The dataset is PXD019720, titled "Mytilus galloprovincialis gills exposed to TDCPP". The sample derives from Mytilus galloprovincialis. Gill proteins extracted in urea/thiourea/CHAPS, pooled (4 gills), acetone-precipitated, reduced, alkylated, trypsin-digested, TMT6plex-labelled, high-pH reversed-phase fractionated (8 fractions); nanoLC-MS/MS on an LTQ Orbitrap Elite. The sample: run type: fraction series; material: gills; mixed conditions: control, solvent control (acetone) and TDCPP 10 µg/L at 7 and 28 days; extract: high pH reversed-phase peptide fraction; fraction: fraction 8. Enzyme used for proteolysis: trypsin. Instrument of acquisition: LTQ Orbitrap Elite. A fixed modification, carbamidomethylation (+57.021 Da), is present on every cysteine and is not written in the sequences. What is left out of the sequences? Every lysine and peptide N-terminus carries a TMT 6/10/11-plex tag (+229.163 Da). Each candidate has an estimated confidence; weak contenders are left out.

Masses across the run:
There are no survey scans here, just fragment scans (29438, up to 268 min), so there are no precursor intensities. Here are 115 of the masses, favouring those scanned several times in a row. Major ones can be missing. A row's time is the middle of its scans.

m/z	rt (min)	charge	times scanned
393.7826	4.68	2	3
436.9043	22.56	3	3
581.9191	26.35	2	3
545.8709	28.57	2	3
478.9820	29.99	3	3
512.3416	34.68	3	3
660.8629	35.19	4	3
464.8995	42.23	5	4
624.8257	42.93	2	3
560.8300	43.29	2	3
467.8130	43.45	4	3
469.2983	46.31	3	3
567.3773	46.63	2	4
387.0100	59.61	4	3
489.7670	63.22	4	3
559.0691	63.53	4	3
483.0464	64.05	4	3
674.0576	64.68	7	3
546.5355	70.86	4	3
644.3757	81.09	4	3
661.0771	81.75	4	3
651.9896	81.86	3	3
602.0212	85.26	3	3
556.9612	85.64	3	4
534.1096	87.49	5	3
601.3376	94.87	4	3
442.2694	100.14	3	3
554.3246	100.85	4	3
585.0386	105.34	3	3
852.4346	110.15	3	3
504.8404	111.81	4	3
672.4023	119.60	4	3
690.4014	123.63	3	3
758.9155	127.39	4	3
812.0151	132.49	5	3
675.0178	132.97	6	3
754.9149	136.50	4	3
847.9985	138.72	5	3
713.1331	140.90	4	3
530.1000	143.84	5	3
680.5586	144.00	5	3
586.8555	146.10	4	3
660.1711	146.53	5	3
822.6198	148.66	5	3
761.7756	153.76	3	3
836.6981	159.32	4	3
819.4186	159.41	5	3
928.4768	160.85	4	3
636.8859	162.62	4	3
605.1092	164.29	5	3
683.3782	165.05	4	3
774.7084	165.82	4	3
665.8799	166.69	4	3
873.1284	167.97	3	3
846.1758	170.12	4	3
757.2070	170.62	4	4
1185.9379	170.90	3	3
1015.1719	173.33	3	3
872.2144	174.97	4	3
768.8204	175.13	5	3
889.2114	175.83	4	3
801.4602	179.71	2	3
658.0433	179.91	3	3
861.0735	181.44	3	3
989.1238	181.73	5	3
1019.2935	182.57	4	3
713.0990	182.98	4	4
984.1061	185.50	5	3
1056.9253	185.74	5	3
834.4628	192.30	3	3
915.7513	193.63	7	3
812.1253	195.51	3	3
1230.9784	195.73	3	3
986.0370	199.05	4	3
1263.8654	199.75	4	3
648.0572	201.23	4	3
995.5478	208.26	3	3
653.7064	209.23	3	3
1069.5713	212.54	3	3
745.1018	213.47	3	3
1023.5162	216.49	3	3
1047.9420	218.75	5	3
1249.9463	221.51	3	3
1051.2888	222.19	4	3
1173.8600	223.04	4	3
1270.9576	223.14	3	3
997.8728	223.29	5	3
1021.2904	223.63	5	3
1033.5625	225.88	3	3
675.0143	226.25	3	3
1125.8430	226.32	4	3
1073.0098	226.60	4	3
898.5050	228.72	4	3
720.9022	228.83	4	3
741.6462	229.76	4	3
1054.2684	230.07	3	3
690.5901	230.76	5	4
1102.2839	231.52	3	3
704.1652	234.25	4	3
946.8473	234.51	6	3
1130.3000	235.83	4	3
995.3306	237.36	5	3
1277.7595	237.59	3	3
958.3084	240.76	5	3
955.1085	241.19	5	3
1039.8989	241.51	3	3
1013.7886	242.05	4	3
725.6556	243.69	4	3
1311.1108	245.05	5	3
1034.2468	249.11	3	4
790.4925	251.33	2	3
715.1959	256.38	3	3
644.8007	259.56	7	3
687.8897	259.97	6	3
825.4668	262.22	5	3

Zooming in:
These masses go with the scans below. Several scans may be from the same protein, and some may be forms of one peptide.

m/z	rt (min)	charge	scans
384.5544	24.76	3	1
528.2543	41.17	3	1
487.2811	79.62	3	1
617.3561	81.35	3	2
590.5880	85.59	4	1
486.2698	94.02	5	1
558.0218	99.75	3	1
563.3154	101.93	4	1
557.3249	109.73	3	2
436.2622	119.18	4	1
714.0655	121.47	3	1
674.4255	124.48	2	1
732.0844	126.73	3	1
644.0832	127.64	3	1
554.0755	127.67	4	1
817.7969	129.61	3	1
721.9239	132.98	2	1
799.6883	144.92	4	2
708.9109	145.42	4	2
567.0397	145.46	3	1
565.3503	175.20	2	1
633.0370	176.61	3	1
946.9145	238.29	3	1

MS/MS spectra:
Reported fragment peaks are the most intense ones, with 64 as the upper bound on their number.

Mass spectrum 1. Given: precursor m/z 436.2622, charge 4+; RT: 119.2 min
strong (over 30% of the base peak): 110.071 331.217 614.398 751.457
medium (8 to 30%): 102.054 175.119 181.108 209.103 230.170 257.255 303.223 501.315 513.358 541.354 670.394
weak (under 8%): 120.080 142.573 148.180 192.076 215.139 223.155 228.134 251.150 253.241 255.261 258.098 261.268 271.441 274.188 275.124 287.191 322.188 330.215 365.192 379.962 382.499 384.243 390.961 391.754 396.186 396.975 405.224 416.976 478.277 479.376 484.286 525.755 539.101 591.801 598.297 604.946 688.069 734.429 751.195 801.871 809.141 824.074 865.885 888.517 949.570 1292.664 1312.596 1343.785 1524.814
Peak identities: 331.22 -> b1; 751.46 -> y6; 110.07 -> H immonium; 614.40 -> y5; 541.35 -> b3; 501.32 -> y4; 670.39 -> b4; 303.22 -> a1; 175.12 -> y1; 102.05 -> E immonium; 230.17 -> tag ion; 209.10 -> internal-AH; 181.11 -> internal-AH-CO; 513.36 -> a3; 734.43 -> y6-NH3; 888.52 -> y7; 322.19 -> internal-LAH; 478.28 -> internal-HLNL; 228.13 -> internal-LN; 223.16 -> internal-HL-CO; 484.29 -> y4-NH3; 274.19 -> y2; 275.12 -> internal-HH; 251.15 -> internal-HL; 365.19 -> internal-HLN
Peptide call: TPLELAHHLNLVR (very strong)
Protein: Bifunctional polynucleotide phosphatase/kinase (MGAL_10B068040, A0A8B6GZQ1)

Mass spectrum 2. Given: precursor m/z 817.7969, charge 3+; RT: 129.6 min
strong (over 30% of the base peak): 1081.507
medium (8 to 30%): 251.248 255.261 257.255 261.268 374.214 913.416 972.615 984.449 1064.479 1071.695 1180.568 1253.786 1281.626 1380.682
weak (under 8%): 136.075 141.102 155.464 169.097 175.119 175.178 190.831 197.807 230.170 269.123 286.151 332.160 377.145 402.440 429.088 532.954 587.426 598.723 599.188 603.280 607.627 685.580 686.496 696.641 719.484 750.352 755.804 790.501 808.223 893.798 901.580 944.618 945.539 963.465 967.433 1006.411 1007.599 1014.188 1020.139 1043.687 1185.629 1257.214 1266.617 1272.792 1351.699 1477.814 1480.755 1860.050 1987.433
Peak identities: 1081.51 -> y9; 984.45 -> y8; 1281.63 -> y11; 972.62 -> b5; 1380.68 -> y12; 1253.79 -> b8-H2O; 374.21 -> y3; 1064.48 -> y9-NH3; 1071.70 -> b6; 1180.57 -> y10; 913.42 -> y7; 230.17 -> tag ion; 901.58 -> b4; 169.10 -> internal-PA; 750.35 -> y6; 136.08 -> Y immonium; 175.12 -> y1; 141.10 -> internal-PA-CO; 587.43 -> b1; 686.50 -> b2; 286.15 -> y2-NH3; 967.43 -> y8-NH3; 377.15 -> internal-FND; 603.28 -> y5; 332.16 -> internal-PAY
Peptide call: KVTNAVVTVPAYFNDAQR (very strong)
Protein: Endoplasmic reticulum chaperone BIP (MGAL_10B043700, A0A8B6DZ82)

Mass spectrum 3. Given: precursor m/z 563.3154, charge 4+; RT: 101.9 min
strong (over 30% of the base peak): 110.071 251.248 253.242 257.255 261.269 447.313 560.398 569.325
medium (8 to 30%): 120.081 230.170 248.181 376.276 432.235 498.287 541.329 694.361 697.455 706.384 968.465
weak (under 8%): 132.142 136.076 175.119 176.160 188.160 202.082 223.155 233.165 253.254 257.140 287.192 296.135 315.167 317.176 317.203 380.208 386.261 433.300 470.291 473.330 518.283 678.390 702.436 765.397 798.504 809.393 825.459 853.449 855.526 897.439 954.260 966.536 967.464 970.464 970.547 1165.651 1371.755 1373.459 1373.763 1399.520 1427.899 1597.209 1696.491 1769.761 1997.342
Peak identities: 110.07 -> H immonium; 569.33 -> b4; 447.31 -> y2; 560.40 -> y3; 230.17 -> tag ion; 541.33 -> a4; 498.29 -> b3; 376.28 -> y1; 120.08 -> F immonium; 706.38 -> b5; 697.46 -> y4; 202.08 -> internal-SN; 970.55 -> y7; 678.39 -> a5; 853.45 -> b6; 966.54 -> b7; 287.19 -> b1; 855.53 -> y6; 518.28 -> b8-H2O++; 470.29 -> a3; 798.50 -> y5; 296.14 -> internal-GTH; 825.46 -> a6; 315.17 -> internal-ISN
Peptide call: GPNAHFISNIDGTHLAK (very strong)
Protein: Glucose-6-phosphate isomerase (MGAL_10B071331, A0A8B6H328)

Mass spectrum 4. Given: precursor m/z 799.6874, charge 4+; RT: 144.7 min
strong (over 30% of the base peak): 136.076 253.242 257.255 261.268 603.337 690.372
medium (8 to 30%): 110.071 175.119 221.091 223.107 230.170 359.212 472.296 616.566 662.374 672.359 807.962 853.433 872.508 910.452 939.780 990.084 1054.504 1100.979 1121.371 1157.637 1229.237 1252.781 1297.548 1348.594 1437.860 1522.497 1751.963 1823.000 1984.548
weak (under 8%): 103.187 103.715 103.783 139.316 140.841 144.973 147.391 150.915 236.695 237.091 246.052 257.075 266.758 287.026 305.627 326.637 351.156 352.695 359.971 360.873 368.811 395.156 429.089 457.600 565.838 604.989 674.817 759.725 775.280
Peak identities: 136.08 -> Y immonium; 690.37 -> b4; 603.34 -> b3; 230.17 -> tag ion; 359.21 -> b1; 1054.50 -> b8; 910.45 -> b6; 175.12 -> y1; 472.30 -> b2; 672.36 -> b4-H2O; 662.37 -> a4; 853.43 -> b5; 221.09 -> internal-YG; 990.08 -> y14++; 395.16 -> internal-SYGS
Peptide call: EIMSYGSGYGGNSLLGKKCFALR (strong)
Protein: phosphoenolpyruvate carboxykinase (GTP) (MGAL_10B018446, A0A8B6CG53)

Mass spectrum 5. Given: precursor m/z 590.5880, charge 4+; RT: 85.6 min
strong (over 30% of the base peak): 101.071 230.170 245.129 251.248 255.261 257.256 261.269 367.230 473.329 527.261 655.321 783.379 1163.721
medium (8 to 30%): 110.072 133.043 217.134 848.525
Peak identities: 473.33 -> y2; 367.23 -> b1; 230.17 -> tag ion; 527.26 -> b2; 655.32 -> b3; 101.07 -> Q immonium; 783.38 -> b4; 848.53 -> internal-PFVFK; 110.07 -> H immonium; 133.04 -> C(cam) immonium
Peptide call: HCQQQQPFVFKPK (strong)
Protein: Uncharacterized protein (MGAL_10B002803, A0A8B6FW63)

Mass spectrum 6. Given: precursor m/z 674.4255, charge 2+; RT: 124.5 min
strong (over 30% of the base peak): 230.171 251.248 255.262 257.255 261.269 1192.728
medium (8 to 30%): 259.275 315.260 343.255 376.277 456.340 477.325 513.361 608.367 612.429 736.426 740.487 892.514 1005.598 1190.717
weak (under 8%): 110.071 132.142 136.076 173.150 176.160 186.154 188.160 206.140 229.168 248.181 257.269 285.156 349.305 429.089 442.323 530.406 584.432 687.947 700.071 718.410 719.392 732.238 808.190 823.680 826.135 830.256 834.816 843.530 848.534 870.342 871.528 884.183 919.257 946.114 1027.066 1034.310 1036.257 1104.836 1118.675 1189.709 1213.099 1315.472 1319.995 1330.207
Peak identities: 230.17 -> tag ion; 315.26 -> a1; 1005.60 -> y7; 343.26 -> b1; 892.51 -> y6; 740.49 -> b5; 513.36 -> b3; 376.28 -> y1; 736.43 -> y4; 608.37 -> y3; 612.43 -> b4; 456.34 -> b2; 477.33 -> y2; 584.43 -> a4; 719.39 -> y4-NH3; 718.41 -> y4-H2O; 843.53 -> a6; 871.53 -> b6; 285.16 -> internal-GVQ
Peptide call: IIGVQMTK (very strong)
Protein: EF-hand domain-containing protein (MGAL_10B035961, A0A8B6CRE6)

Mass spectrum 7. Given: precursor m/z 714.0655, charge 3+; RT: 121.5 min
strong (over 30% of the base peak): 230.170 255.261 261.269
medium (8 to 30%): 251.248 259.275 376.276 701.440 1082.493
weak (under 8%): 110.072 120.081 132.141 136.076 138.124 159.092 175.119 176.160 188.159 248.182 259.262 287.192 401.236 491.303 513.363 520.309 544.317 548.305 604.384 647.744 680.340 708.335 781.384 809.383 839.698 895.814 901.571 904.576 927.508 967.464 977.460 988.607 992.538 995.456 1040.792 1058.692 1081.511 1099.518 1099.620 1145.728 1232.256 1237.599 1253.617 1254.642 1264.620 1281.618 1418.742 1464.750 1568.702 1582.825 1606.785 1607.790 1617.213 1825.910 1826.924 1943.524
Peak identities: 230.17 -> tag ion; 701.44 -> y4; 376.28 -> y1; 1082.49 -> b7; 809.38 -> b5; 708.34 -> b4; 1145.73 -> y6; 401.24 -> b2; 680.34 -> a4; 520.31 -> a3; 491.30 -> y2; 967.46 -> a6; 120.08 -> F immonium; 927.51 -> y11++; 159.09 -> W immonium; 604.38 -> y3; 995.46 -> b6; 287.19 -> b1; 781.38 -> a5; 977.46 -> b6-H2O; 1058.69 -> y5; 548.31 -> b3
Peptide call: GNFCTWSKPLDK (very strong)
Protein: Link domain-containing protein (MGAL_10B058414, A0A8B6BRW7)

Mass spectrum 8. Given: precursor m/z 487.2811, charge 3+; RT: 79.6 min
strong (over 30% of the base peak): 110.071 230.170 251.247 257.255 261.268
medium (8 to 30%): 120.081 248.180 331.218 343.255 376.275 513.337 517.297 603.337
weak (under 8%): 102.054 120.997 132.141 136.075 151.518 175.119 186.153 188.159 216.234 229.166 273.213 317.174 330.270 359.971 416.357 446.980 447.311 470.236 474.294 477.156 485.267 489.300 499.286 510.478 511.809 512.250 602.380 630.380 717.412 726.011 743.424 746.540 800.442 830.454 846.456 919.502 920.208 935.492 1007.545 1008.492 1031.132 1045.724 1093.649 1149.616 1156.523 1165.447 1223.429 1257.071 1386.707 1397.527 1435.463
Peak identities: 110.07 -> H immonium; 230.17 -> tag ion; 517.30 -> b2; 376.28 -> y1; 513.34 -> y2; 331.22 -> b1; 630.38 -> b3; 102.05 -> E immonium; 717.41 -> b4; 743.42 -> y4; 800.44 -> b5-H2O; 830.45 -> y5; 499.29 -> b2-H2O; 602.38 -> a3; 489.30 -> a2
Peptide call: TWISTEHK (very strong)
Protein: phosphoenolpyruvate carboxykinase (GTP) (MGAL_10B018446, A0A8B6CG53)

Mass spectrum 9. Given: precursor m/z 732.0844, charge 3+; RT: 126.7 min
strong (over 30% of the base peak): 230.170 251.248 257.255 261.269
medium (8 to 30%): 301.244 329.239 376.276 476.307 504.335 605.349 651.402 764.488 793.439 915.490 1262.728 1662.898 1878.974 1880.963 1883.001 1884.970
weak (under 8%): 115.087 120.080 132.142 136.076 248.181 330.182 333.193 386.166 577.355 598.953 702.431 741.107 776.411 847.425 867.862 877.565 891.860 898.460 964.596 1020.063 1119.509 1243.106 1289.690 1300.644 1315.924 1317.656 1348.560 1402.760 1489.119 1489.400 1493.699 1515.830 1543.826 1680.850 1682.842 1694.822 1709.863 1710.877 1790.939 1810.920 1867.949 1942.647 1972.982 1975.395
Peak identities: 230.17 -> tag ion; 651.40 -> y3; 764.49 -> y4; 915.49 -> b6-NH3; 1262.73 -> y9; 504.34 -> y2; 376.28 -> y1; 301.24 -> a1; 329.24 -> b1; 605.35 -> b3; 476.31 -> b2; 120.08 -> F immonium; 1515.83 -> y11-NH3; 964.60 -> y6; 1300.64 -> b10-NH3; 877.57 -> y5; 776.41 -> b5; 577.36 -> a3; 1317.66 -> b10; 1543.83 -> b12; 386.17 -> internal-PSNS
Peptide call: VFEGNRPSNSILFQK (very strong)
Protein: Glucose-6-phosphate isomerase (MGAL_10B071331, A0A8B6H328)

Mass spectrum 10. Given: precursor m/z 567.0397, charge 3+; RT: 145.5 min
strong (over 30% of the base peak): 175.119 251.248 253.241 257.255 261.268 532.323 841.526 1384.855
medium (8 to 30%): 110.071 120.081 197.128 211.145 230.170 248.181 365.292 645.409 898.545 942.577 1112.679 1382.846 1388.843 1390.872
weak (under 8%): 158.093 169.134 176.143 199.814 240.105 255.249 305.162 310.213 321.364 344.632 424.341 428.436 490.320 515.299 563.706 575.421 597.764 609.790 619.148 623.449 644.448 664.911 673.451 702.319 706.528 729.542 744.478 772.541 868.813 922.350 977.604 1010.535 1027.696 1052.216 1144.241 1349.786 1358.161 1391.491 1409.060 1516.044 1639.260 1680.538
Peak identities: 841.53 -> y7; 175.12 -> y1; 532.32 -> y4; 230.17 -> tag ion; 120.08 -> F immonium; 1112.68 -> y10; 645.41 -> y5; 942.58 -> y8; 305.16 -> y2-NH3; 729.54 -> a3; 310.21 -> internal-PVL; 744.48 -> y6; 515.30 -> y4-NH3; 158.09 -> y1-NH3; 644.45 -> b2
Peptide call: KGITPVLPIFR (very strong)
Protein: Stalled ribosome sensor GCN1-like HEAT repeats region domain-containing protein (MGAL_10B057936, A0A8B6CHQ8)

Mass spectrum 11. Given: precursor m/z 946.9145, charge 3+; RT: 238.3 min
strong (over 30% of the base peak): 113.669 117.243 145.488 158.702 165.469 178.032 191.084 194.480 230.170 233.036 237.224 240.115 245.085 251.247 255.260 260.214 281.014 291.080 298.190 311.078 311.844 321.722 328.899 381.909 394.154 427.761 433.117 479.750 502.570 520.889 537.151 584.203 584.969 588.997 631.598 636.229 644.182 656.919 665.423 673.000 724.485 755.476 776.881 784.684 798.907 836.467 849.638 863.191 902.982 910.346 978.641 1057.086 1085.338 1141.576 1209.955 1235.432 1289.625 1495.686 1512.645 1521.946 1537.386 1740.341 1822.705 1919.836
Peak identities: 724.49 -> b2; 230.17 -> tag ion; 665.42 -> b7++; 656.92 -> b7-NH3++
Peptide call: KHLLIHEKPIPENTLVNR (very weak)
Protein: C2H2-type domain-containing protein (MGAL_10B081059, A0A8B6FIJ8), if the peptide is right

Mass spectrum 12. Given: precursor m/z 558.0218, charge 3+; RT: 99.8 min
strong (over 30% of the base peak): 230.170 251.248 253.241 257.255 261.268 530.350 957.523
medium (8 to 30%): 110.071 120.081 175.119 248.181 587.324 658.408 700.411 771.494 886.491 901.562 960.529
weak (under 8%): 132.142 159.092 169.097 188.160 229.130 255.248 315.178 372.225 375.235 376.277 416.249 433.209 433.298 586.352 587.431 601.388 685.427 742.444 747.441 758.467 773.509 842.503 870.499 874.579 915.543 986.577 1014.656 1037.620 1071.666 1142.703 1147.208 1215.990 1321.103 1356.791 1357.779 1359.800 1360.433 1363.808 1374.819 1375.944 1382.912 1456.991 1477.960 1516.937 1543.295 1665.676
Peak identities: 230.17 -> tag ion; 530.35 -> y3; 658.41 -> y5; 901.56 -> b3; 771.49 -> y6; 1071.67 -> b5; 587.43 -> b1; 773.51 -> b2; 601.39 -> y4; 376.28 -> y1; 433.30 -> y2; 1014.66 -> b4; 159.09 -> W immonium; 1142.70 -> b6
Peptide call: KWQIGAPGK (very strong)
Protein: phosphoenolpyruvate carboxykinase (GTP) (MGAL_10B018446, A0A8B6CG53)

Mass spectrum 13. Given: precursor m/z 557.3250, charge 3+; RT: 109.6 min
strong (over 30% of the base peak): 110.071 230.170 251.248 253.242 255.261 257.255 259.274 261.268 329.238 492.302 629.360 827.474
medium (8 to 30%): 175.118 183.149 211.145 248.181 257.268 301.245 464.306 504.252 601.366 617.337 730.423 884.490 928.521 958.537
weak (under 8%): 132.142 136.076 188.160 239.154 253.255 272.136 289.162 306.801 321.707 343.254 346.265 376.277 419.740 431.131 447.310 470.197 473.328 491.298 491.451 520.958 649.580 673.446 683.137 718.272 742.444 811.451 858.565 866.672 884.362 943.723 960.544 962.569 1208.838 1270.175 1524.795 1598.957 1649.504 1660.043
Peak identities: 827.47 -> y7; 492.30 -> b2; 110.07 -> H immonium; 629.36 -> b3; 230.17 -> tag ion; 329.24 -> b1; 730.42 -> y6; 183.15 -> internal-PL-CO; 617.34 -> y5; 601.37 -> a3; 504.25 -> y4; 175.12 -> y1; 211.15 -> internal-PL; 928.52 -> y8; 464.31 -> a2; 301.25 -> a1; 136.08 -> Y immonium; 742.44 -> b4; 272.14 -> y2-NH3; 289.16 -> y2
Peptide call: VYHLTPLLTNNR (very strong)
Protein: Beta-arrestin (MGAL_10B065519, A0A8B6FQW2)

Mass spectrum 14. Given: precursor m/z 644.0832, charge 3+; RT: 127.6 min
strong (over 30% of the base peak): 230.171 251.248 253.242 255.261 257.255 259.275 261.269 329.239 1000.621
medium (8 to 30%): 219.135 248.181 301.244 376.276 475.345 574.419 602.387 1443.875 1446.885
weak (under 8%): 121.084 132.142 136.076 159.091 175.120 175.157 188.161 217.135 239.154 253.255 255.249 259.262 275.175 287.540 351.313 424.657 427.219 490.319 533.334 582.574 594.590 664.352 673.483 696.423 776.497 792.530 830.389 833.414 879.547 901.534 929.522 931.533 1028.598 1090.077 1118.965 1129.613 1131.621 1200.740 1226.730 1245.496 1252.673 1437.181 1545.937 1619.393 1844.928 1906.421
Peak identities: 230.17 -> tag ion; 1000.62 -> y7; 329.24 -> b1; 301.24 -> a1; 376.28 -> y1; 574.42 -> y3; 475.35 -> y2; 673.48 -> y4
Peptide call: VPFKPTEVVVK (very strong)
Protein: Cep192-like domain-containing protein (MGAL_10B070277, A0A8B6GGQ2)

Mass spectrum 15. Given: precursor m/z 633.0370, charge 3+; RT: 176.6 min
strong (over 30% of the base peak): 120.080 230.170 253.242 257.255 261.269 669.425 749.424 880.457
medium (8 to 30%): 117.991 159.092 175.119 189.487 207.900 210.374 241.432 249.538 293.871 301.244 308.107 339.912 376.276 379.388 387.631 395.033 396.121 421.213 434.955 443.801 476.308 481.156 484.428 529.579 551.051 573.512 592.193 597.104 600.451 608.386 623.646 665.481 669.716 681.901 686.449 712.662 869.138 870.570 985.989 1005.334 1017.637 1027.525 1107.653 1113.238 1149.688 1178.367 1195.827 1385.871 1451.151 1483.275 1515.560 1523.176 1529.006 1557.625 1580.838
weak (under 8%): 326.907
Peak identities: 749.42 -> b4; 669.43 -> y4-NH3; 230.17 -> tag ion; 880.46 -> b5; 120.08 -> F immonium; 1027.53 -> b6; 1017.64 -> y7; 301.24 -> a1; 686.45 -> y4; 476.31 -> b2; 870.57 -> y6; 376.28 -> y1
Peptide call: VFCLMFALPGRK (very strong)
Protein: Link domain-containing protein (MGAL_10B058414, A0A8B6BRW7)

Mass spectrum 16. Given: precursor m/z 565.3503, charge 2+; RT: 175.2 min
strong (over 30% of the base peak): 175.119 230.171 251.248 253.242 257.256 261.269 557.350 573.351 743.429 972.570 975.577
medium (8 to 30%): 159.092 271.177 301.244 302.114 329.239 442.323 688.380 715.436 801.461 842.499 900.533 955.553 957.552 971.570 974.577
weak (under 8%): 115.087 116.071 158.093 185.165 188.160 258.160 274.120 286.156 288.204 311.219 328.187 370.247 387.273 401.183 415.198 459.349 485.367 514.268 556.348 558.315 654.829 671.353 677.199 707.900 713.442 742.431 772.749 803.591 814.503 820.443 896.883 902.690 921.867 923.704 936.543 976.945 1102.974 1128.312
Peak identities: 557.35 -> b3; 573.35 -> y4; 743.43 -> b4; 175.12 -> y1; 230.17 -> tag ion; 159.09 -> W immonium; 801.46 -> y6; 842.50 -> b5; 329.24 -> b1; 715.44 -> a4; 301.24 -> a1; 271.18 -> y2-NH3; 688.38 -> y5; 442.32 -> b2; 302.11 -> internal-DW; 288.20 -> y2; 415.20 -> internal-LDW; 158.09 -> y1-NH3; 258.16 -> internal-WV-CO; 514.27 -> internal-LDWV; 387.27 -> y3; 814.50 -> a5; 671.35 -> y5-NH3; 556.35 -> precursor-H2O++; 286.16 -> internal-WV; 274.12 -> internal-DW-CO; 401.18 -> internal-DWV; 370.25 -> y3-NH3
Peptide call: VLDWVLR (very strong)
Protein: phosphoenolpyruvate carboxykinase (GTP) (MGAL_10B018446, A0A8B6CG53)

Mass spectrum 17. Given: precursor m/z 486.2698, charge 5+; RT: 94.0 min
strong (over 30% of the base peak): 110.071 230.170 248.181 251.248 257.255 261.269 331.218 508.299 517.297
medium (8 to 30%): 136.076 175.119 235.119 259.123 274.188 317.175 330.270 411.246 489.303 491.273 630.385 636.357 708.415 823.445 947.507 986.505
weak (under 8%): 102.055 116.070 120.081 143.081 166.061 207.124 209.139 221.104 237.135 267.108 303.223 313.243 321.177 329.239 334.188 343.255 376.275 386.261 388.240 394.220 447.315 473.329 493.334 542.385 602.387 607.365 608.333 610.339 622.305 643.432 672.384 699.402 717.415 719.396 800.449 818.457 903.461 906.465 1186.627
Against scan 8, this peptide measures about 967.49 Da heavier. The peaks in common include scan 8's b1, b2, b3 and b4.
Peak identities: 110.07 -> H immonium; 508.30 -> y4; 230.17 -> tag ion; 517.30 -> b2; 331.22 -> b1; 986.51 -> y8; 411.25 -> y3; 708.42 -> y6; 175.12 -> y1; 489.30 -> a2; 136.08 -> Y immonium; 630.39 -> b3; 491.27 -> y4-NH3; 235.12 -> internal-PH; 947.51 -> b6; 636.36 -> internal-KYD; 274.19 -> y2; 823.45 -> y7; 303.22 -> a1; 717.42 -> b4; 818.46 -> b5; 394.22 -> y3-NH3; 699.40 -> b4-H2O; 672.38 -> y9++; 102.06 -> E immonium; 800.45 -> b5-H2O; 237.14 -> internal-HV; 267.11 -> internal-EH; 207.12 -> internal-PH-CO; 602.39 -> a3; 607.37 -> y5; 209.14 -> internal-HV-CO; 334.19 -> internal-VPH
Peptide call: TWISTEHKYDTVPHVR (very strong)
Protein: phosphoenolpyruvate carboxykinase (GTP) (MGAL_10B018446, A0A8B6CG53)

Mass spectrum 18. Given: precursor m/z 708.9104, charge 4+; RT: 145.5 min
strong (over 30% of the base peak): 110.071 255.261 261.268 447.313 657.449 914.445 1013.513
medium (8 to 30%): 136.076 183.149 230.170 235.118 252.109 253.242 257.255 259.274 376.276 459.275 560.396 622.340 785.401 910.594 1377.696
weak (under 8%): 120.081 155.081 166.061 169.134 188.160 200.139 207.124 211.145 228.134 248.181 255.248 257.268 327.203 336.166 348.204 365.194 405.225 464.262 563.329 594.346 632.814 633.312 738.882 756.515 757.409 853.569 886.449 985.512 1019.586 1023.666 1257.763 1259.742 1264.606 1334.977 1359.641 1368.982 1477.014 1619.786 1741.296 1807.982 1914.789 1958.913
Peak identities: 657.45 -> y4; 914.45 -> b5; 1013.51 -> b6; 110.07 -> H immonium; 447.31 -> y2; 230.17 -> tag ion; 910.59 -> y7; 376.28 -> y1; 622.34 -> b3; 235.12 -> internal-PH; 136.08 -> Y immonium; 785.40 -> b4; 560.40 -> y3; 183.15 -> internal-PI-CO; 1377.70 -> b9; 459.28 -> b2; 252.11 -> internal-HN; 853.57 -> y6; 207.12 -> internal-PH-CO; 1023.67 -> y8; 886.45 -> a5; 985.51 -> a6; 1264.61 -> b8; 738.88 -> b10++; 155.08 -> internal-GP; 211.15 -> internal-PI; 327.20 -> internal-NIV; 228.13 -> internal-NI; 594.35 -> a3; 756.52 -> y5; 348.20 -> internal-PHI; 405.23 -> internal-PHIG; 365.19 -> internal-HNI; 632.81 -> b8++; 464.26 -> internal-VHNI; 200.14 -> internal-NI-CO; 757.41 -> a4
Peptide call: TQYYEVHNIVVPHIGPVPIAK (very strong)
Protein: phosphoenolpyruvate carboxykinase (GTP) (MGAL_10B018446, A0A8B6CG53)

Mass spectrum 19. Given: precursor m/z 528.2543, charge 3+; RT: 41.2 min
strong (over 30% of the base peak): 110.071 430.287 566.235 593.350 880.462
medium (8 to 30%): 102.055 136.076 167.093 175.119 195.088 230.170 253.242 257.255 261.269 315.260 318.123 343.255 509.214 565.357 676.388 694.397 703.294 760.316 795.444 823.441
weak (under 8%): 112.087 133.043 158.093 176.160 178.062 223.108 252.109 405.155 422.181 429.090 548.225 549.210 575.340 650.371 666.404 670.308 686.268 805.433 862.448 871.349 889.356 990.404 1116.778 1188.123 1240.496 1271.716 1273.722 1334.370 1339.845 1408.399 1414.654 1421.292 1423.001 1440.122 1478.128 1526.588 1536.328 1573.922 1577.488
Peak identities: 566.24 -> y5; 110.07 -> H immonium; 430.29 -> b2; 593.35 -> b3; 880.46 -> b6; 760.32 -> y7; 230.17 -> tag ion; 823.44 -> b5; 694.40 -> b4; 343.26 -> b1; 509.21 -> y4; 565.36 -> a3; 136.08 -> Y immonium; 703.29 -> y6; 175.12 -> y1; 167.09 -> internal-GH-CO; 676.39 -> b4-H2O; 102.06 -> E immonium; 795.44 -> a5; 195.09 -> internal-GH; 315.26 -> a1; 318.12 -> y2-NH3; 666.40 -> a4; 990.40 -> y9; 889.36 -> y8; 422.18 -> y3; 575.34 -> b3-H2O; 1240.50 -> y11; 549.21 -> y5-NH3; 548.23 -> y5-H2O; 405.16 -> y3-NH3; 862.45 -> b6-H2O; 158.09 -> y1-NH3; 805.43 -> b5-H2O; 112.09 -> R-NH3 immonium; 133.04 -> C(cam) immonium; 686.27 -> y6-NH3; 871.35 -> y8-H2O; 252.11 -> internal-GHG
Peptide call: ISYTEGHGSSCR (very strong)
Protein: Link domain-containing protein (MGAL_10B058414, A0A8B6BRW7)

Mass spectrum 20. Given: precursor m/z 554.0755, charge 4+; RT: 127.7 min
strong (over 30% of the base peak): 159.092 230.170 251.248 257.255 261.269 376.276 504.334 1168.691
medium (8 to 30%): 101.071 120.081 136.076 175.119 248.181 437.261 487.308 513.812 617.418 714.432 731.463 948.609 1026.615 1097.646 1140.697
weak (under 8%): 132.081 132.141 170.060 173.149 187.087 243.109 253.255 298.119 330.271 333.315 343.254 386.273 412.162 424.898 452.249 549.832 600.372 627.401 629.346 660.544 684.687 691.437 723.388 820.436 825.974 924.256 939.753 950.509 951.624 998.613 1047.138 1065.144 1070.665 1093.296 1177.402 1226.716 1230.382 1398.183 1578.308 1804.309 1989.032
Peak identities: 159.09 -> W immonium; 230.17 -> tag ion; 376.28 -> y1; 504.33 -> y2; 1168.69 -> b9; 617.42 -> y3; 1140.70 -> a9; 1097.65 -> b8; 1026.62 -> b7; 487.31 -> y2-NH3; 731.46 -> y4; 101.07 -> Q immonium; 513.81 -> b7++; 714.43 -> y4-NH3; 998.61 -> a7; 386.27 -> b1
Peptide call: RPLLTSEAAWQNLQK (very strong)
Protein: Glucose-6-phosphate isomerase (MGAL_10B071331, A0A8B6H328)

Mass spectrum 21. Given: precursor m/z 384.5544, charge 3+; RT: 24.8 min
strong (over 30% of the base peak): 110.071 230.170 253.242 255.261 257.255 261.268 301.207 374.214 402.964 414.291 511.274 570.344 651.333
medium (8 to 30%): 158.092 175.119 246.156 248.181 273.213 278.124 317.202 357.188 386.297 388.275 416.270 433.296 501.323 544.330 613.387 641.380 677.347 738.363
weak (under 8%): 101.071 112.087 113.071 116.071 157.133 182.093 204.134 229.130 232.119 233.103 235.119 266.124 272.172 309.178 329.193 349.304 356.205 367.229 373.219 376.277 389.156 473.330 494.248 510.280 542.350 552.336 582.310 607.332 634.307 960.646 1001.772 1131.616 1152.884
Peak identities: 301.21 -> b1; 110.07 -> H immonium; 570.34 -> b4; 414.29 -> b2; 374.21 -> y3; 651.33 -> y6; 230.17 -> tag ion; 511.27 -> y4; 175.12 -> y1; 273.21 -> a1; 246.16 -> y2; 386.30 -> a2; 641.38 -> b5; 278.12 -> internal-S[-18.0106]AH; 501.32 -> b3; 158.09 -> y1-NH3; 613.39 -> a5; 738.36 -> y7; 357.19 -> y3-NH3; 266.12 -> internal-HQ; 101.07 -> Q immonium; 552.34 -> b4-H2O; 494.25 -> y4-NH3; 582.31 -> y5; 634.31 -> y6-NH3; 473.33 -> a3; 112.09 -> R-NH3 immonium; 356.21 -> y3-H2O; 229.13 -> y2-NH3; 542.35 -> a4
Peptide call: ALSS[-18.0106]AHQAR (strong)
Protein: Endoplasmic reticulum chaperone BIP (MGAL_10B043700, A0A8B6DZ82)

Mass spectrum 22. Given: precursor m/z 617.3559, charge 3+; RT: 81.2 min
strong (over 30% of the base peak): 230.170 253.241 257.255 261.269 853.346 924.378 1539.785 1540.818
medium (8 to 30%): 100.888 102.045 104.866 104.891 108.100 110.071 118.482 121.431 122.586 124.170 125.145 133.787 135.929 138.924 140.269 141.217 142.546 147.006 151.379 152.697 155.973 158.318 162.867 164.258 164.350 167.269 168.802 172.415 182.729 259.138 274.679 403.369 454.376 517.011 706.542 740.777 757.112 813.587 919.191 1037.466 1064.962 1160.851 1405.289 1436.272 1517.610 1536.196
Peak identities: none made
Peptide call: unknown

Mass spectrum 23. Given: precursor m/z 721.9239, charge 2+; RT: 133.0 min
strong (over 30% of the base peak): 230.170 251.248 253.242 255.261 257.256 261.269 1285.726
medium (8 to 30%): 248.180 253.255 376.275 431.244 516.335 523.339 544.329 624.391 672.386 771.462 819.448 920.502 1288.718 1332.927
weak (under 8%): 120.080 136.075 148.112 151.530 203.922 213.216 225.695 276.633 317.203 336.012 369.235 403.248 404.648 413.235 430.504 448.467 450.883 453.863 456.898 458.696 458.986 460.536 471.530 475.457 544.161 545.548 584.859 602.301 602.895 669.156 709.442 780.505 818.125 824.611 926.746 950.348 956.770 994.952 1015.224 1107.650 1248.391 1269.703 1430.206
Peak identities: 230.17 -> tag ion; 672.39 -> b4; 516.34 -> a3; 544.33 -> b3; 431.24 -> b2; 771.46 -> y4; 376.28 -> y1; 624.39 -> y3; 920.50 -> b6; 819.45 -> b5; 523.34 -> y2; 120.08 -> F immonium; 403.25 -> a2; 413.24 -> b2-H2O; 317.20 -> b1
Peptide call: SNLQFTFK (very strong)
Protein: Serpin B (MGAL_10B046390, A0A8B6EWL8)

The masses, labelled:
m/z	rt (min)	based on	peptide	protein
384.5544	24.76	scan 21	ALSS[-18.0106]AHQAR	Endoplasmic reticulum chaperone BIP (A0A8B6DZ82)
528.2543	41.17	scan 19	ISYTEGHGSSCR	Link domain-containing protein (A0A8B6BRW7)
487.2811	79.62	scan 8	TWISTEHK	phosphoenolpyruvate carboxykinase (GTP) (A0A8B6CG53)
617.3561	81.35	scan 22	not assigned	-
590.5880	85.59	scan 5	HCQQQQPFVFKPK	Uncharacterized protein (A0A8B6FW63)
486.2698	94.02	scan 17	TWISTEHKYDTVPHVR	phosphoenolpyruvate carboxykinase (GTP) (A0A8B6CG53)
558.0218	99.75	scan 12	KWQIGAPGK	phosphoenolpyruvate carboxykinase (GTP) (A0A8B6CG53)
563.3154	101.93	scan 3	GPNAHFISNIDGTHLAK	Glucose-6-phosphate isomerase (A0A8B6H328)
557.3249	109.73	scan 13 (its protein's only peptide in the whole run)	VYHLTPLLTNNR	Beta-arrestin (A0A8B6FQW2) (rests on one peptide)
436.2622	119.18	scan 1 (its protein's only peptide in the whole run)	TPLELAHHLNLVR	Bifunctional polynucleotide phosphatase/kinase (A0A8B6GZQ1) (rests on one peptide)
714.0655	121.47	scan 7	GNFCTWSKPLDK	Link domain-containing protein (A0A8B6BRW7)
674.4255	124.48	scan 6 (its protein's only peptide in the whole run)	IIGVQMTK	EF-hand domain-containing protein (A0A8B6CRE6) (rests on one peptide)
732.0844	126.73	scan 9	VFEGNRPSNSILFQK	Glucose-6-phosphate isomerase (A0A8B6H328)
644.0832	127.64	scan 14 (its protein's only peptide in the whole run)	VPFKPTEVVVK	Cep192-like domain-containing protein (A0A8B6GGQ2) (rests on one peptide)
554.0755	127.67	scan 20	RPLLTSEAAWQNLQK	Glucose-6-phosphate isomerase (A0A8B6H328)
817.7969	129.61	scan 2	KVTNAVVTVPAYFNDAQR	Endoplasmic reticulum chaperone BIP (A0A8B6DZ82)
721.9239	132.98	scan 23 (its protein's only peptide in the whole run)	SNLQFTFK	Serpin B (A0A8B6EWL8) (rests on one peptide)
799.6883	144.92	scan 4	EIMSYGSGYGGNSLLGKKCFALR	phosphoenolpyruvate carboxykinase (GTP) (A0A8B6CG53)
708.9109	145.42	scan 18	TQYYEVHNIVVPHIGPVPIAK	phosphoenolpyruvate carboxykinase (GTP) (A0A8B6CG53)
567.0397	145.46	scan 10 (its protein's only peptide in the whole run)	KGITPVLPIFR	Stalled ribosome sensor GCN1-like HEAT repeats region domain-containing protein (A0A8B6CHQ8) (rests on one peptide)
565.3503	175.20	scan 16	VLDWVLR	phosphoenolpyruvate carboxykinase (GTP) (A0A8B6CG53)
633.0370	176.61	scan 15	VFCLMFALPGRK	Link domain-containing protein (A0A8B6BRW7)
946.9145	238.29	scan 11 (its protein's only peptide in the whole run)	KHLLIHEKPIPENTLVNR (only a guess)	C2H2-type domain-containing protein (A0A8B6FIJ8), if the peptide is right (rests on one peptide)

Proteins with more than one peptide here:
- Scans 2 and 21: 2 peptides of Endoplasmic reticulum chaperone BIP (MGAL_10B043700, A0A8B6DZ82). These scans cover residues 214-231 and 348-356 of its 712 residues.
- Scans 3, 9 and 20: 3 peptides of Glucose-6-phosphate isomerase (MGAL_10B071331, A0A8B6H328). These scans cover residues 6-20, 182-198 and 474-488 of its 561 residues.
- Scans 4, 8, 12, 16, 17 and 18: 6 peptides of phosphoenolpyruvate carboxykinase (GTP) (MGAL_10B018446, A0A8B6CG53). These scans cover residues 18-38, 113-128, 249-271, 413-421 and 558-564 of its 646 residues.
- Scans 7, 15 and 19: 3 peptides of Link domain-containing protein (MGAL_10B058414, A0A8B6BRW7). These scans cover residues 32-43, 173-184 and 846-857 of its 1078 residues.